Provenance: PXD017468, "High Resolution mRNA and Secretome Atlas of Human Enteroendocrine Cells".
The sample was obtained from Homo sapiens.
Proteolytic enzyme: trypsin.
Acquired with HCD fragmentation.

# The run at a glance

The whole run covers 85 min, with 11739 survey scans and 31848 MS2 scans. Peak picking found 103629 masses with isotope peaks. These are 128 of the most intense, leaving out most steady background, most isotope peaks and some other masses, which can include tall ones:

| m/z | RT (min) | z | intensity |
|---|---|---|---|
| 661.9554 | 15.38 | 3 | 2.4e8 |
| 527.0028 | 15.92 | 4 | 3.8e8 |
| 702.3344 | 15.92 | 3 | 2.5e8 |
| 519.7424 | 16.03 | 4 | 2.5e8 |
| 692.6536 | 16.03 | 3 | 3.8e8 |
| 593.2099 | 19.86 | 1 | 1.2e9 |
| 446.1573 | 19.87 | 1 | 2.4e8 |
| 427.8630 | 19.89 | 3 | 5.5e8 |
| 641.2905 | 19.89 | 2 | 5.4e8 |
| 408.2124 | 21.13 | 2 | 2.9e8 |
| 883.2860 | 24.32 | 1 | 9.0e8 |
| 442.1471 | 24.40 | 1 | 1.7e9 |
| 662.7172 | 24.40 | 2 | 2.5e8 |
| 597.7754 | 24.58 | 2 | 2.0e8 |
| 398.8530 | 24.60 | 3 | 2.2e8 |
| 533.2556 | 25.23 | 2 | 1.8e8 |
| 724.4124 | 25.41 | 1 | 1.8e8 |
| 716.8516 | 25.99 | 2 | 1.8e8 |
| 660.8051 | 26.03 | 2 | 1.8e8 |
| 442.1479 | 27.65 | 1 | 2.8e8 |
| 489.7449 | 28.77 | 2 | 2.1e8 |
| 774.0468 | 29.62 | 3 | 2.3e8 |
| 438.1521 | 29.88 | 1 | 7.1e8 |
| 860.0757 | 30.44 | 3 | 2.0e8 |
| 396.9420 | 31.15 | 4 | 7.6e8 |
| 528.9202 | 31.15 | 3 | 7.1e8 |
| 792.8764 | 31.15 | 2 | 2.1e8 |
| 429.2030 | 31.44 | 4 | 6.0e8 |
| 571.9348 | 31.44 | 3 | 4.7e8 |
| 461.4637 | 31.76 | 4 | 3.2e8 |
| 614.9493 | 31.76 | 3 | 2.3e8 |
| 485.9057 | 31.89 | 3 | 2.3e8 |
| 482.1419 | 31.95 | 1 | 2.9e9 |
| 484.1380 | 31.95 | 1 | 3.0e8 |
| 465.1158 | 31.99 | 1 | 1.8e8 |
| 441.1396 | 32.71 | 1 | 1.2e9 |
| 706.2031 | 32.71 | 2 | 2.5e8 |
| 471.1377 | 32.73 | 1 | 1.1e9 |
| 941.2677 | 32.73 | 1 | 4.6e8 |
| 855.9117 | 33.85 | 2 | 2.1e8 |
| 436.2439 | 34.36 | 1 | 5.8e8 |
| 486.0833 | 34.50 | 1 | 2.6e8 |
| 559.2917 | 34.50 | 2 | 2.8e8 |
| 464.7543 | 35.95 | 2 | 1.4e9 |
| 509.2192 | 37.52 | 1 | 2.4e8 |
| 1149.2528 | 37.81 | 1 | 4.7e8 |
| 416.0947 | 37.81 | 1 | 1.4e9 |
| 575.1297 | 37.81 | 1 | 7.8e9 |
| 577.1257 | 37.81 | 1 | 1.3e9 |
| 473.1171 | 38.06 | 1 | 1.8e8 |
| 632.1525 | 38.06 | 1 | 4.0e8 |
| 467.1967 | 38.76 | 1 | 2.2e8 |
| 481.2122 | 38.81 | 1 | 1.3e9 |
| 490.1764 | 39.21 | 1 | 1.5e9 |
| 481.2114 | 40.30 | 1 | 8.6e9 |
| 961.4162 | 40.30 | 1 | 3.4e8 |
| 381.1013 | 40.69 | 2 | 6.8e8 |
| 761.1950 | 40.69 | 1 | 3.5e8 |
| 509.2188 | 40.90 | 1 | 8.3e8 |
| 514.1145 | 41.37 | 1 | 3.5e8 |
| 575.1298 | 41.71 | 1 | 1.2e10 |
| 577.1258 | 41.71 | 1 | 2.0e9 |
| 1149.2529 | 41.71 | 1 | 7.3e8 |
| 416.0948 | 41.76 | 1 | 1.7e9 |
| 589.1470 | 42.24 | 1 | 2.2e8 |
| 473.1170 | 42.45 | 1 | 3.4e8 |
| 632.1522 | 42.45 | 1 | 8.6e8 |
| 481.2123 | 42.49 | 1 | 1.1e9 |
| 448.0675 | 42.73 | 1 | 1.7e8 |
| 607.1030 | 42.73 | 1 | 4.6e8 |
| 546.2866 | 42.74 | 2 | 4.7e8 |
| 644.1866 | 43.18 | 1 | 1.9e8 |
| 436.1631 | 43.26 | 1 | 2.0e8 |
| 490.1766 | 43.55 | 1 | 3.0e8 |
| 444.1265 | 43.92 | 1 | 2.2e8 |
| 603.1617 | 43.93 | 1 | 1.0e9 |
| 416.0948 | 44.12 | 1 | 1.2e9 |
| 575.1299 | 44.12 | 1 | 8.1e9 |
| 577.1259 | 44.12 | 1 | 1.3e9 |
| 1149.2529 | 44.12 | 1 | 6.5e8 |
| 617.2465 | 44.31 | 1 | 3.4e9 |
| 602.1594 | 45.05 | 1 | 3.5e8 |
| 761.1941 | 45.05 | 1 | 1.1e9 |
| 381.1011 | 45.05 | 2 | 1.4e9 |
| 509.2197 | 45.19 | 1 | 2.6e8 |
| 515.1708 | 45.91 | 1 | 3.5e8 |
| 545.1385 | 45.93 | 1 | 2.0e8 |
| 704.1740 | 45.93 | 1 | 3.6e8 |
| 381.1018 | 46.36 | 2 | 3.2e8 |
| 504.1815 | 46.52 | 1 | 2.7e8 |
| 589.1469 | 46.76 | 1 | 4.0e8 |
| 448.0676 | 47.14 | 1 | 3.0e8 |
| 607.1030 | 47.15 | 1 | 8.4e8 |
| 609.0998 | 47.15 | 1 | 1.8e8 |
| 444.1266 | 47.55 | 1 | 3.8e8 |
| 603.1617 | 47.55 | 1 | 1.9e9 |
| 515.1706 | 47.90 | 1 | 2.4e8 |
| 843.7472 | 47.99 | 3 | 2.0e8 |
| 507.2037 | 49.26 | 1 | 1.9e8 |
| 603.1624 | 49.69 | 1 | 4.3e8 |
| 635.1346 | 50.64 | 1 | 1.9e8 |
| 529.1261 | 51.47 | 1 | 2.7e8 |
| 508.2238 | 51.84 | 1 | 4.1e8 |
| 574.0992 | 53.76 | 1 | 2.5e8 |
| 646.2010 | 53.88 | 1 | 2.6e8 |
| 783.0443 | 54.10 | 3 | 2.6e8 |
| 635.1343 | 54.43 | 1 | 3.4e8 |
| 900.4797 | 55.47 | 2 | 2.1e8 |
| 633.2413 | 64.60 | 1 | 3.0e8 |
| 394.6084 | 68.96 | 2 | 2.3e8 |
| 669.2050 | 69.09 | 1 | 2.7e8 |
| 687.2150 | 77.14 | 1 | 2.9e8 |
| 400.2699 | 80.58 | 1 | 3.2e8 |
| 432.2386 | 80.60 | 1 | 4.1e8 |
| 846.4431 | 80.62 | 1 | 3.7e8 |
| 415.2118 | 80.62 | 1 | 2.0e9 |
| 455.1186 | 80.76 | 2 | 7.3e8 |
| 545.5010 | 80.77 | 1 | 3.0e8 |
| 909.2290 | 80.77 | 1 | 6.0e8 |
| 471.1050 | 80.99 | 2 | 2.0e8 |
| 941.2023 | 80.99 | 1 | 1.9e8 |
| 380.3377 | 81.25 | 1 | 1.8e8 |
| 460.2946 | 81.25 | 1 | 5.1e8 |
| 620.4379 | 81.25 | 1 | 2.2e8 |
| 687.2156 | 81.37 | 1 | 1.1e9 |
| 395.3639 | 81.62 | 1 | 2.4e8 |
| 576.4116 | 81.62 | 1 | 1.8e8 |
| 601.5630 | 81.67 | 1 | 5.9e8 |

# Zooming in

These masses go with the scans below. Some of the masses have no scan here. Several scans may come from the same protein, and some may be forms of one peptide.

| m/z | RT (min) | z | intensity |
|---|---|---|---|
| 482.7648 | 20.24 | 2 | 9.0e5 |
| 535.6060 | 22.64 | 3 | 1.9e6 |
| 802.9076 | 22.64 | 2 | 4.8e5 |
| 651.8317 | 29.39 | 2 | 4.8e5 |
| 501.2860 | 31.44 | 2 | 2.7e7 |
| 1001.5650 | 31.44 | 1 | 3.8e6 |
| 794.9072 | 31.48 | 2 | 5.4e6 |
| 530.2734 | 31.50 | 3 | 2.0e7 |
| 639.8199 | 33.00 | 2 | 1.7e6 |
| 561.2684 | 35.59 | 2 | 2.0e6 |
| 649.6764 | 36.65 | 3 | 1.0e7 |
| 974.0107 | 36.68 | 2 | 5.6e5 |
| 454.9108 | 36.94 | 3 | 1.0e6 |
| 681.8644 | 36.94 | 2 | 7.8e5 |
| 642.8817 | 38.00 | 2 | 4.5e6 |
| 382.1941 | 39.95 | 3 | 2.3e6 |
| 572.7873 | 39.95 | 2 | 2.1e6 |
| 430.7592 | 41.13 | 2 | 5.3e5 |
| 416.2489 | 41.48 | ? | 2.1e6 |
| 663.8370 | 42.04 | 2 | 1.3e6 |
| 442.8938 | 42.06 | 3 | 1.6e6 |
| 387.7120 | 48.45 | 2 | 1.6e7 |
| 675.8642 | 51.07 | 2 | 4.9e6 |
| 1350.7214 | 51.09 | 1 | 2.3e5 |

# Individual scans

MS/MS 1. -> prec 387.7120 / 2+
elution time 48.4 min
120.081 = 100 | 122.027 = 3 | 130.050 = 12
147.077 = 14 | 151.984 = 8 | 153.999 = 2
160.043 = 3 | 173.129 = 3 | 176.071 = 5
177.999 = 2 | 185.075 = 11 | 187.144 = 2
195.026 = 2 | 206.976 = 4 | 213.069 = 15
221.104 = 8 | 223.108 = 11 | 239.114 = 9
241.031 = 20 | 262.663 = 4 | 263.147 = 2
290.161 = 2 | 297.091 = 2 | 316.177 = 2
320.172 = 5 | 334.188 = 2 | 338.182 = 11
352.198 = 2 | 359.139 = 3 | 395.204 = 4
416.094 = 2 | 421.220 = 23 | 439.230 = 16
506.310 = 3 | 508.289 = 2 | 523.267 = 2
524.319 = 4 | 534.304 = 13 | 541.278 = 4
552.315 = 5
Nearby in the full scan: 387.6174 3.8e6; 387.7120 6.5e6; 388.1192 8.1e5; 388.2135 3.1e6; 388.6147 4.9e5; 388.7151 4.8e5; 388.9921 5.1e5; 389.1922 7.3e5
Best match: SLHTLFG - medium
Peak identities:
* 120.081 = imm F
* 173.129 = a2
* 221.104 = int. HT-H2O
* 223.108 = y2
* 239.114 = int. HT
* 320.172 = b3-H2O
* 334.188 = int. LHT-H2O
* 338.182 = b3
* 352.198 = int. LHT
* 421.220 = b4-H2O
* 439.230 = b4
* 524.319 = a5
* 534.304 = b5-H2O
* 552.315 = b5

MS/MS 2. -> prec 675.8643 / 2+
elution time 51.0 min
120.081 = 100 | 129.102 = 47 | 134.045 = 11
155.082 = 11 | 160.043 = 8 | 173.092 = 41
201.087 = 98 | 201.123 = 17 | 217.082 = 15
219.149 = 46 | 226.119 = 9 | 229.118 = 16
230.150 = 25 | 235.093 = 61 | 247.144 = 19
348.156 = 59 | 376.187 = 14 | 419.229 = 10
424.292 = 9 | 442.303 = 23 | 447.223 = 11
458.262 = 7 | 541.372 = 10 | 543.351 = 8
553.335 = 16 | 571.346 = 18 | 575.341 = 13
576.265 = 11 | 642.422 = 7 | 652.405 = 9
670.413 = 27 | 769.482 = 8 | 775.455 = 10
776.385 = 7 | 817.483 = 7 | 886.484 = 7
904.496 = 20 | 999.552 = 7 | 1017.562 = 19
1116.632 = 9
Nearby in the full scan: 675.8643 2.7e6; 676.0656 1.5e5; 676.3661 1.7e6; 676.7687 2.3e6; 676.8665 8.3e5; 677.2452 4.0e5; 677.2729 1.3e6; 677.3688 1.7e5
Best match: AEFVEVTKLVTD - high
Peak identities:
* 120.081 = imm F
* 134.045 = y1
* 173.092 = a2
* 201.087 = b2
* 201.123 = int. VT
* 217.082 = y2-H2O
* 219.149 = int. FV-CO
* 229.118 = int. VE
* 230.150 = int. TK
* 235.093 = y2
* 247.144 = int. FV
* 348.156 = b3
* 376.187 = int. EFV
* 419.229 = a4
* 442.303 = int. VTKL
* 447.223 = b4
* 458.262 = int. EVTK
* 575.341 = y5
* 576.265 = b5
* 775.455 = y7
* 776.385 = b7
* 904.496 = y8
* 999.552 = b9-H2O
* 1017.562 = b9
* 1116.632 = b10

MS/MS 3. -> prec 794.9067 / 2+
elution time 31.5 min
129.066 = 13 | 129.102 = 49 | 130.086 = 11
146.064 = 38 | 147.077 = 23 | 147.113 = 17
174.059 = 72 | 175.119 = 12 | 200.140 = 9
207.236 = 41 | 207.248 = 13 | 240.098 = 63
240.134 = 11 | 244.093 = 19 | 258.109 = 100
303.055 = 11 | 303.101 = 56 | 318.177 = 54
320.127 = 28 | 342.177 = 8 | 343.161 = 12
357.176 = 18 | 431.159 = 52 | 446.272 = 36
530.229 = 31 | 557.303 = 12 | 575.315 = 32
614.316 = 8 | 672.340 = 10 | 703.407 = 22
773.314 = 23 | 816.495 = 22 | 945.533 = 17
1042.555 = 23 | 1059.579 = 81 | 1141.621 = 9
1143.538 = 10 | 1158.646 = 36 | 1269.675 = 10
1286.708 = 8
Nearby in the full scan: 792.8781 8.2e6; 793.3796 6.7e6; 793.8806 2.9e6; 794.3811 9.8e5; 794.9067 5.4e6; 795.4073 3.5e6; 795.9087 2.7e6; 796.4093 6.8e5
Best match: [Acetyl]-MEQVNELKEKGNK - high
Peak identities:
* 129.102 = y1-H2O
* 130.086 = y1-NH3
* 146.064 = a1
* 147.113 = y1
* 174.059 = b1
* 240.098 = int. EQ-H2O
* 244.093 = int. NE
* 258.109 = int. EQ
* 303.101 = b2
* 318.177 = y3
* 342.177 = int. QVN
* 343.161 = int. VNE
* 357.176 = int. EQV
* 431.159 = b3
* 446.272 = y4
* 530.229 = b4
* 557.303 = y5-H2O
* 575.315 = y5
* 703.407 = y6
* 773.314 = b6
* 816.495 = y7
* 945.533 = y8
* 1042.555 = y9-NH3
* 1059.579 = y9
* 1141.621 = y10-NH3
* 1143.538 = b9
* 1158.646 = y10
* 1269.675 = y11-NH3
* 1286.708 = y11

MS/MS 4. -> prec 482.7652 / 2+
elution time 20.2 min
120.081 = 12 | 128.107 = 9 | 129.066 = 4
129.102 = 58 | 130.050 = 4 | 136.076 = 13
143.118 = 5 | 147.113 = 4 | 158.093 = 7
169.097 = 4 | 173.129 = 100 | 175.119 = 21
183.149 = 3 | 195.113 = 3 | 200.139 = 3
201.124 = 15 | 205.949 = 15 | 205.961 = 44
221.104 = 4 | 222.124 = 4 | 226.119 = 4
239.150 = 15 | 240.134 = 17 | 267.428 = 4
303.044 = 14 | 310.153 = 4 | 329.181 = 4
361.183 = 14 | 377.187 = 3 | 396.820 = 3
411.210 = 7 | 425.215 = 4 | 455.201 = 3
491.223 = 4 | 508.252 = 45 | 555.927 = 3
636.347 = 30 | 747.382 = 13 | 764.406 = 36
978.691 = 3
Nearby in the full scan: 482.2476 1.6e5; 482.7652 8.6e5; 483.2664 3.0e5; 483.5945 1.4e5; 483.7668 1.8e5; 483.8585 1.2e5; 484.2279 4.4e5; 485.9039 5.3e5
Best match: SLQKFGER - low; alternatively SIQKFGER - low
Peak identities (best match):
* 120.081 = imm F
* 158.093 = y1-NH3
* 173.129 = a2
* 175.119 = y1
* 201.124 = b2
* 329.181 = b3
* 361.183 = y3
* 491.223 = y4-NH3
* 508.252 = y4
* 636.347 = y5
* 747.382 = y6-NH3
* 764.406 = y6

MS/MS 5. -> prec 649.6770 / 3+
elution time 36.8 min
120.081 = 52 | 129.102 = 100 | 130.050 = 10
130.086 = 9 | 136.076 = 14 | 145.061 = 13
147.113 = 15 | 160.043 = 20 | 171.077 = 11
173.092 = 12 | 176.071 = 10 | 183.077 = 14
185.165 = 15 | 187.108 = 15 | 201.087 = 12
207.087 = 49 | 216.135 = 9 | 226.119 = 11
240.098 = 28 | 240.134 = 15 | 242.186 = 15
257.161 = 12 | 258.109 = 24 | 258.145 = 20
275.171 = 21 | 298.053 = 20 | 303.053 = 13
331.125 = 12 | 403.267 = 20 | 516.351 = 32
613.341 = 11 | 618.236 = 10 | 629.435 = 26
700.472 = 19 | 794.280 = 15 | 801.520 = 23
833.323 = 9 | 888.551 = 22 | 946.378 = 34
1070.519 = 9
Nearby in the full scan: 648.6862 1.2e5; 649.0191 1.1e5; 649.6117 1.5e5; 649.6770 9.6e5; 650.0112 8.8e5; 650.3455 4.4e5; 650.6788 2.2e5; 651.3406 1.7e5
Best match: [Acetyl]-ASGADSKGDDLSTAILKQK - high
Peak identities:
* 129.102 = y1-H2O
* 130.086 = y1-NH3
* 145.061 = int. SG
* 147.113 = y1
* 173.092 = a2
* 183.077 = b2-H2O
* 201.087 = b2
* 216.135 = int. SK
* 240.098 = b3-H2O
* 242.186 = int. LK
* 257.161 = y2-H2O
* 258.109 = b3
* 258.145 = y2-NH3
* 275.171 = y2
* 331.125 = int. SGAD
* 403.267 = y3
* 516.351 = y4
* 629.435 = y5
* 700.472 = y6
* 801.520 = y7
* 888.551 = y8
* 946.378 = b10

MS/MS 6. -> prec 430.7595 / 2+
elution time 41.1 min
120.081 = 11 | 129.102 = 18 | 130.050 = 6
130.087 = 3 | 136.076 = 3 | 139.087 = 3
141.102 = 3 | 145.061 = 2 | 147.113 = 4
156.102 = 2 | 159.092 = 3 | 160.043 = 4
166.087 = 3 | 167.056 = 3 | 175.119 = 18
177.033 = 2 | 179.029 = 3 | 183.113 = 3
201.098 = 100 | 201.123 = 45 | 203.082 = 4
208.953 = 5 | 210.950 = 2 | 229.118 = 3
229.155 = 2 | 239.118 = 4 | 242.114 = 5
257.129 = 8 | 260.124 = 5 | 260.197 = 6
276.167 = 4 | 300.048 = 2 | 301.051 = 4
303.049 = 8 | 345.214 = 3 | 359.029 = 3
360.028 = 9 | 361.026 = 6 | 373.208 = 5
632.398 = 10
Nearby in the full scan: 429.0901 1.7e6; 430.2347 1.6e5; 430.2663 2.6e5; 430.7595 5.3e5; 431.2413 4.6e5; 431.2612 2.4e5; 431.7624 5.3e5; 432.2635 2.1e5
Best match: no confident match

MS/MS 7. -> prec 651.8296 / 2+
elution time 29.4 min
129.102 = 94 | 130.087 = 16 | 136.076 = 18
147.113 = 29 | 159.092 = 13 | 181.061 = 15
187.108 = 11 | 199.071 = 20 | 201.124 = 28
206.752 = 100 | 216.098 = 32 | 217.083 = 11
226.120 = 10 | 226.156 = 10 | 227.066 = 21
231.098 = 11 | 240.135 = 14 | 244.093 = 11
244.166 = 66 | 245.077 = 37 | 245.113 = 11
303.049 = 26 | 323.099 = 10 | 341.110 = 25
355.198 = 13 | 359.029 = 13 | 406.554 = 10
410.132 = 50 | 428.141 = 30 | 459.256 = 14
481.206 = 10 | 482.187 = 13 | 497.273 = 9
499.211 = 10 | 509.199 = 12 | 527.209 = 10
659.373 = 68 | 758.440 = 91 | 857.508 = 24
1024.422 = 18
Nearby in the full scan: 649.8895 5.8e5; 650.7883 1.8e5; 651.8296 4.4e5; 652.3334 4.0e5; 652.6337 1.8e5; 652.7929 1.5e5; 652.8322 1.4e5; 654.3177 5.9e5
Best match: EDNSVVSLSQPK - high
Peak identities:
* 129.102 = y1-H2O
* 130.087 = y1-NH3
* 147.113 = y1
* 187.108 = int. SV
* 201.124 = int. SL
* 216.098 = int. SQ
* 217.083 = a2
* 226.120 = int. QP
* 226.156 = y2-H2O
* 227.066 = b2-H2O
* 244.166 = y2
* 245.077 = b2
* 341.110 = b3-H2O
* 355.198 = y3-NH3
* 428.141 = b4-H2O
* 459.256 = y4
* 527.209 = b5-H2O
* 659.373 = y6
* 758.440 = y7
* 857.508 = y8

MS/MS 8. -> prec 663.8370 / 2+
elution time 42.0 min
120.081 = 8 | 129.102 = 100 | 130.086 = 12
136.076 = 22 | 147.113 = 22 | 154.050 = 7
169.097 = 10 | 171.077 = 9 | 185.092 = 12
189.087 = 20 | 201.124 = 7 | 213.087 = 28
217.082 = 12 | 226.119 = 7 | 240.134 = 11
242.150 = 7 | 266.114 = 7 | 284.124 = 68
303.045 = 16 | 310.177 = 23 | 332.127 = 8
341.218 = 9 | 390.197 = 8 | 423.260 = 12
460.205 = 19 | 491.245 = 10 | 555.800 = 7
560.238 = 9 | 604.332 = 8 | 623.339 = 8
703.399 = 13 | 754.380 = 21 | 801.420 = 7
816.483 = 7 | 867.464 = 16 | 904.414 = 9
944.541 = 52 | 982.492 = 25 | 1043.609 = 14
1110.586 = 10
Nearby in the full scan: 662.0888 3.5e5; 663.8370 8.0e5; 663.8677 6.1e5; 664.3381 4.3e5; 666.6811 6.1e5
Best match: SEKDIMAEIYK - high
Peak identities:
* 129.102 = y1-H2O
* 130.086 = y1-NH3
* 136.076 = imm Y
* 147.113 = y1
* 189.087 = a2
* 217.082 = b2
* 310.177 = y2
* 332.127 = int. MAE
* 423.260 = y3
* 460.205 = b4
* 555.800 = y9++
* 623.339 = y5
* 754.380 = y6
* 867.464 = y7
* 904.414 = b8
* 982.492 = y8
* 1110.586 = y9

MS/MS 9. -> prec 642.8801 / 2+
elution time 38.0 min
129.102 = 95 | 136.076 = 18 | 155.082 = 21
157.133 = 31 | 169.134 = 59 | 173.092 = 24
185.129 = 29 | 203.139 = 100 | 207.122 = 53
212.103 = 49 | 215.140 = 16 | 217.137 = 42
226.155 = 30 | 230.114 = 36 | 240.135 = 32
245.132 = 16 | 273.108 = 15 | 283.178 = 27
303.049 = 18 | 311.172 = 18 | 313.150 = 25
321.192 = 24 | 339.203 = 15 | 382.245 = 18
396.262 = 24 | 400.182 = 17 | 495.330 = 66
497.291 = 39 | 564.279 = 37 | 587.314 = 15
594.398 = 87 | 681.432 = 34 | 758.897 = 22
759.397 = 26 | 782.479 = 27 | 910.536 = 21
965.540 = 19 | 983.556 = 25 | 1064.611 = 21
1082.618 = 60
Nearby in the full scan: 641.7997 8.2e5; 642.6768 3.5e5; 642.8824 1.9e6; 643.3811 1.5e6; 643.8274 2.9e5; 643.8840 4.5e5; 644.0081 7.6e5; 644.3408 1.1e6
Best match: GPKLVVSTQTALA - high
Peak identities:
* 155.082 = b2
* 173.092 = int. TA
* 185.129 = y2-H2O
* 203.139 = y2
* 212.103 = int. TQ-H2O
* 226.155 = int. PK
* 230.114 = int. TQ
* 283.178 = b3
* 396.262 = b4
* 495.330 = b5
* 497.291 = b10-H2O++
* 594.398 = b6
* 681.432 = b7
* 782.479 = b8
* 910.536 = b9
* 1064.611 = b11-H2O
* 1082.618 = b11

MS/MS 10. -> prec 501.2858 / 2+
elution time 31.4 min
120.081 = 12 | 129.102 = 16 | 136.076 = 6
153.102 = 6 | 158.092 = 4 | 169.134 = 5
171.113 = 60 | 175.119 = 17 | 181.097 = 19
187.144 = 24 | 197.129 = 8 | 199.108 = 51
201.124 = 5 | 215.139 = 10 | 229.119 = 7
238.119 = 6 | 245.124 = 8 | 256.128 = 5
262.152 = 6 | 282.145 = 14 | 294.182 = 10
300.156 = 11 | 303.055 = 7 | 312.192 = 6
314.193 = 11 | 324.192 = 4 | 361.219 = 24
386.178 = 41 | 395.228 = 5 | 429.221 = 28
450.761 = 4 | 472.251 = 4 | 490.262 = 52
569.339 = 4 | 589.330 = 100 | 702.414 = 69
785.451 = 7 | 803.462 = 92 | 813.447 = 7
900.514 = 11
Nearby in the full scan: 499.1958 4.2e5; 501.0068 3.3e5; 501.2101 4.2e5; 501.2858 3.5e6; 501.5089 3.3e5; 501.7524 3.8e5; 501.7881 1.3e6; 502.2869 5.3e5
Best match: TPTLVEVSR - high
Peak identities:
* 158.092 = y1-NH3
* 171.113 = a2
* 175.119 = y1
* 181.097 = b2-H2O
* 187.144 = int. TL-CO
* 197.129 = int. TL-H2O
* 199.108 = b2
* 201.124 = int. VE-CO
* 215.139 = int. TL
* 229.119 = int. VE
* 245.124 = y2-NH3
* 262.152 = y2
* 282.145 = b3-H2O
* 294.182 = int. PTL-H2O
* 300.156 = b3
* 312.192 = int. PTL
* 361.219 = y3
* 395.228 = b4-H2O
* 450.761 = y8++
* 472.251 = y4-H2O
* 490.262 = y4
* 589.330 = y5
* 702.414 = y6
* 785.451 = y7-H2O
* 803.462 = y7
* 900.514 = y8

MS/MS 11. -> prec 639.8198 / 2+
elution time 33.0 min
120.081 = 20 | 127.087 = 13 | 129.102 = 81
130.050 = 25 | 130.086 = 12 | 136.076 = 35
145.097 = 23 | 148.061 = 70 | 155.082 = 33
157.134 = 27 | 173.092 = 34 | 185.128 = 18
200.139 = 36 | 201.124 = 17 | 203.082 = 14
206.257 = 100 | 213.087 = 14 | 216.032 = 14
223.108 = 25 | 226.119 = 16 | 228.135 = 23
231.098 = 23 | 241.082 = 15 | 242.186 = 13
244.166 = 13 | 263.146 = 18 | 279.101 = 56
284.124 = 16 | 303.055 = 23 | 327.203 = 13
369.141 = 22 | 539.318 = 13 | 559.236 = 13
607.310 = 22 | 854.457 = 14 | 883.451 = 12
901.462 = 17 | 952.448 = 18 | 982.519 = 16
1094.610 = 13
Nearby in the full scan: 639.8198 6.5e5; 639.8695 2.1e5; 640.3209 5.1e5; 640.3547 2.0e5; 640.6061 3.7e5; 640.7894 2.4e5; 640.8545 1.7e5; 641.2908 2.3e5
Best match: ATEEQLKTVME - high
Peak identities:
* 130.050 = y1-H2O
* 145.097 = a2
* 148.061 = y1
* 155.082 = b2-H2O
* 173.092 = b2
* 279.101 = y2
* 284.124 = b3-H2O
* 559.236 = b5
* 607.310 = y5
* 883.451 = b8-H2O
* 901.462 = b8
* 982.519 = b9-H2O

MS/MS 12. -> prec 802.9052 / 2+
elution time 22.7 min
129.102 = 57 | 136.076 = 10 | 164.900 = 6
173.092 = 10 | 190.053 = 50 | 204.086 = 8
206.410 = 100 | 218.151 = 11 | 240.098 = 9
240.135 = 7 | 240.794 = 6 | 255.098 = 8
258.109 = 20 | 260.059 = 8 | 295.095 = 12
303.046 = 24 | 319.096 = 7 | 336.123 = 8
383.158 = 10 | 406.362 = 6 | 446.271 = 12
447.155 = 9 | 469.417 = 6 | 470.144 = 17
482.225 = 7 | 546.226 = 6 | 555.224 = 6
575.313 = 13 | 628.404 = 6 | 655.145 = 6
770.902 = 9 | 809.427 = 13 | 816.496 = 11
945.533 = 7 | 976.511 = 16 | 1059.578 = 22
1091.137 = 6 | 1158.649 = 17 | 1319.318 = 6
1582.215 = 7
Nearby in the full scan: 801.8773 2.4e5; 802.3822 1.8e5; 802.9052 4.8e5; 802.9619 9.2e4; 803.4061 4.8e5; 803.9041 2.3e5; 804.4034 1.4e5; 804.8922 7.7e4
Compared with scan 3, this peptide measures about 16.00 Da heavier. Shared peaks include that scan's y4, y5, y7, y8, y9 and y10. Moved by the same mass: that scan's b1 to 190.053, b2 to 319.096, b3 to 447.155, b4 to 546.226.
Best match: [Acetyl]-M[Oxidation]EQVNELKEKGNK - high
Peak identities:
* 129.102 = y1-H2O
* 190.053 = b1
* 255.098 = b2-CH4SO
* 319.096 = b2
* 383.158 = b3-CH4SO
* 446.271 = y4
* 447.155 = b3
* 482.225 = b4-CH4SO
* 546.226 = b4
* 575.313 = y5
* 770.902 = p-CH4SO++
* 816.496 = y7
* 945.533 = y8
* 1059.578 = y9
* 1158.649 = y10

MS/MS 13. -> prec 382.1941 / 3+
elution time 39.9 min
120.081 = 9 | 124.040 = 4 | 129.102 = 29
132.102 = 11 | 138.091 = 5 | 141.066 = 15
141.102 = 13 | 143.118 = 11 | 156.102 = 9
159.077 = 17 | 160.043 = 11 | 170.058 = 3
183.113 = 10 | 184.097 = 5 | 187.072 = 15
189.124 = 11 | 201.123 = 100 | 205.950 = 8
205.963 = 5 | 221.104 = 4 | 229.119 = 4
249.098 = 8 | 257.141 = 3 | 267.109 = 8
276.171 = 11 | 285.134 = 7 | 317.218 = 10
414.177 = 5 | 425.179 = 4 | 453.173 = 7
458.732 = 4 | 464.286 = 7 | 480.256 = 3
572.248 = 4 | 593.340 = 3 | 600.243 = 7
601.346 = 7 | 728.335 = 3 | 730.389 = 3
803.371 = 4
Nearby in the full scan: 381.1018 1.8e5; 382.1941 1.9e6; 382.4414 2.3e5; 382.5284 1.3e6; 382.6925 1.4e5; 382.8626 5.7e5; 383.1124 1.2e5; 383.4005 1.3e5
Best match: DLGEEHFKGL - high
Peak identities:
* 120.081 = imm F
* 132.102 = y1
* 159.077 = int. GE-CO
* 187.072 = int. GE
* 189.124 = y2
* 201.123 = a2
* 229.119 = b2
* 249.098 = int. EH-H2O
* 257.141 = int. HF-CO
* 267.109 = int. EH
* 276.171 = int. FK
* 285.134 = int. HF
* 317.218 = y3
* 414.177 = int. EHF
* 453.173 = int. GEEH
* 458.732 = y8++
* 464.286 = y4
* 601.346 = y5
* 730.389 = y6

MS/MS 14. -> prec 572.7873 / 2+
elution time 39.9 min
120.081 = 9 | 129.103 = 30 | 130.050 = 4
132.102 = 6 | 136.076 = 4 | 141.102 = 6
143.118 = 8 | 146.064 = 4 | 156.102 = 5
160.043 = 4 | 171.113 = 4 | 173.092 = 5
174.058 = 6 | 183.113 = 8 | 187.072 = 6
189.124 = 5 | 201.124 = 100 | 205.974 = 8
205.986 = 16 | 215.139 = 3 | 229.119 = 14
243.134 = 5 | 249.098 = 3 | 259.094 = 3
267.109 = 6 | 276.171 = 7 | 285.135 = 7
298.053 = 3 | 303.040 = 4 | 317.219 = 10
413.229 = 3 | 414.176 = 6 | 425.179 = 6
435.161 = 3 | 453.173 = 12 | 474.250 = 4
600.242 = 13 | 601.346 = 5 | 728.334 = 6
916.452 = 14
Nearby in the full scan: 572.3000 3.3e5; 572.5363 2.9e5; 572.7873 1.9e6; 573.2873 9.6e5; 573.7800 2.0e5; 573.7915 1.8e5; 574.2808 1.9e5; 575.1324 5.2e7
Same neutral mass as scan 13, in a different charge state and at about the same time. Shared peaks include scan 13's b2, y1, y2, y3 and y5.
Best match: DLGEEHFKGL - high
Peak identities:
* 120.081 = imm F
* 132.102 = y1
* 171.113 = y2-H2O
* 187.072 = int. GE
* 189.124 = y2
* 201.124 = a2
* 229.119 = b2
* 249.098 = int. EH-H2O
* 259.094 = int. EE
* 267.109 = int. EH
* 276.171 = int. FK
* 285.135 = int. HF
* 317.219 = y3
* 413.229 = int. HFK
* 414.176 = int. EHF
* 453.173 = int. GEEH
* 601.346 = y5
* 916.452 = y8

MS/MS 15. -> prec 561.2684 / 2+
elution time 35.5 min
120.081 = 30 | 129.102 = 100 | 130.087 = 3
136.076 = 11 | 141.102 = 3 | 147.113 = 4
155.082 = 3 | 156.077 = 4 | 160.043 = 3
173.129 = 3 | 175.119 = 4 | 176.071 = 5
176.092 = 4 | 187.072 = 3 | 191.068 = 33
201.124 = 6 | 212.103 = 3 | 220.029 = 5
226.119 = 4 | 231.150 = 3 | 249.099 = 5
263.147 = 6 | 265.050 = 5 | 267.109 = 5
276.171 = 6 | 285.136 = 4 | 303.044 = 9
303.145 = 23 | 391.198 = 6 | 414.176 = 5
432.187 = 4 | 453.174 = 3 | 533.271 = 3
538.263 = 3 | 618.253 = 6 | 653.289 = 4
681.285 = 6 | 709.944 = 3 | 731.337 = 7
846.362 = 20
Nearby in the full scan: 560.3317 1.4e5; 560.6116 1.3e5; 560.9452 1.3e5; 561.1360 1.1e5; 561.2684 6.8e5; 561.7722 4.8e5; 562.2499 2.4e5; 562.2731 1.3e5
Best match: FKDLGEEHF - high
Peak identities:
* 120.081 = imm F
* 276.171 = b2
* 285.136 = y2-H2O
* 303.145 = y2
* 391.198 = b3
* 414.176 = y3-H2O
* 432.187 = y3
* 453.174 = int. GEEH
* 618.253 = y5
* 731.337 = y6
* 846.362 = y7

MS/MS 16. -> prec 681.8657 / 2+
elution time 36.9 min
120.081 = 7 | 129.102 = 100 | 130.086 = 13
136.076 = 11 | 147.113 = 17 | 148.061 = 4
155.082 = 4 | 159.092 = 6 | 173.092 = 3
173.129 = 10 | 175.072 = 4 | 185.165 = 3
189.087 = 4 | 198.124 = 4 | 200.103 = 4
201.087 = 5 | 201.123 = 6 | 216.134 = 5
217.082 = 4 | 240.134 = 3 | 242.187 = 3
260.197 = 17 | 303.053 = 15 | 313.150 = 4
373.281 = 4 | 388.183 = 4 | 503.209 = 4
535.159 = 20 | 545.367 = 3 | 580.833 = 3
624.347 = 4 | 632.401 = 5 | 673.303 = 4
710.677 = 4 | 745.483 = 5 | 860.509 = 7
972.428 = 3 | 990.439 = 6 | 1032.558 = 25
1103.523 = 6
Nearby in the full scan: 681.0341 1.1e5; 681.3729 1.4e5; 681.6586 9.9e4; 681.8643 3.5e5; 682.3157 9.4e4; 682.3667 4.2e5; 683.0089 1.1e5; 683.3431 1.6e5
Best match: DSKGDDLSTAILK - fairly high
Peak identities:
* 129.102 = y1-H2O
* 130.086 = y1-NH3
* 147.113 = y1
* 175.072 = a2
* 242.187 = y2-H2O
* 260.197 = y2
* 313.150 = b3-H2O
* 373.281 = y3
* 388.183 = b4
* 503.209 = b5
* 545.367 = y5
* 580.833 = y11++
* 624.347 = y12++
* 632.401 = y6
* 745.483 = y7
* 860.509 = y8
* 972.428 = b10-H2O
* 990.439 = b10
* 1032.558 = y10
* 1103.523 = b11

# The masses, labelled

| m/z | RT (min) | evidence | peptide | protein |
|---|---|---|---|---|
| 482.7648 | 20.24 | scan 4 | SLQKFGER (I or L uncertain) | ALB of Bos taurus, a contaminant |
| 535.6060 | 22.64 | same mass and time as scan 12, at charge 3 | [Acetyl]-M[Oxidation]EQVNELKEKGNK | STIP1 |
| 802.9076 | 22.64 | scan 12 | [Acetyl]-M[Oxidation]EQVNELKEKGNK | STIP1 |
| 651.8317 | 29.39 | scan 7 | EDNSVVSLSQPK | VCP |
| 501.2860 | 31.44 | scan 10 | TPTLVEVSR | ALB of Bos taurus, a contaminant |
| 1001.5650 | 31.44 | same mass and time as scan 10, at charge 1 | TPTLVEVSR | ALB of Bos taurus, a contaminant |
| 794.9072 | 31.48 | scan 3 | [Acetyl]-MEQVNELKEKGNK | STIP1 |
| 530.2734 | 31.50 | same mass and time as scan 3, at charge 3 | [Acetyl]-MEQVNELKEKGNK | STIP1 |
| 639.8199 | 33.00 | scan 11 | ATEEQLKTVME | ALB of Bos taurus, a contaminant |
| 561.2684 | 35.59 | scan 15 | FKDLGEEHF | ALB of Bos taurus, a contaminant |
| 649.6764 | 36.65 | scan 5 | [Acetyl]-ASGADSKGDDLSTAILKQK | VCP |
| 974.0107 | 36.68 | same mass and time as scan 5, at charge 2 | [Acetyl]-ASGADSKGDDLSTAILKQK | VCP |
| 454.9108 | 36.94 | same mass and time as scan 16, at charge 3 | DSKGDDLSTAILK | VCP |
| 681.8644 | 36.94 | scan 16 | DSKGDDLSTAILK | VCP |
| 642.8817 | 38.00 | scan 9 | GPKLVVSTQTALA | ALB of Bos taurus, a contaminant |
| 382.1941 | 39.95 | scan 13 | DLGEEHFKGL | ALB of Bos taurus, a contaminant |
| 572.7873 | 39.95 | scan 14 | DLGEEHFKGL | ALB of Bos taurus, a contaminant |
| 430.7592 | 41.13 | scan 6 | not assigned | - |
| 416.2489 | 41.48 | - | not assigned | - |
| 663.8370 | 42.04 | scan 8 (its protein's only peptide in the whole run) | SEKDIMAEIYK | CTSB (rests on one peptide) |
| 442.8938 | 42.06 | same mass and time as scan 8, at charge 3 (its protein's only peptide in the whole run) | SEKDIMAEIYK | CTSB (rests on one peptide) |
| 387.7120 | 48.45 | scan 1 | SLHTLFG (uncertain) | ALB of Bos taurus, a contaminant, if the peptide is right |
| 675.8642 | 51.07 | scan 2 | AEFVEVTKLVTD | ALB of Bos taurus, a contaminant |
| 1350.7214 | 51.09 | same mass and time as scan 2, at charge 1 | AEFVEVTKLVTD | ALB of Bos taurus, a contaminant |

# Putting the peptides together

- Scans 2, 4, 9, 10, 11, 13, 14 and 15: 7 peptides of Albumin (ALB, P02769, Bos taurus), a common contaminant. These scans cover residues 35-46, 225-232, 249-260, 443-451, 562-572 and 595-607 of its 607 residues. Scan 1 may belong here too.
- Scans 5, 7 and 16: 3 peptides of Transitional endoplasmic reticulum ATPase (VCP, P55072). These scans cover residues 2-20 and 34-45 of its 806 residues.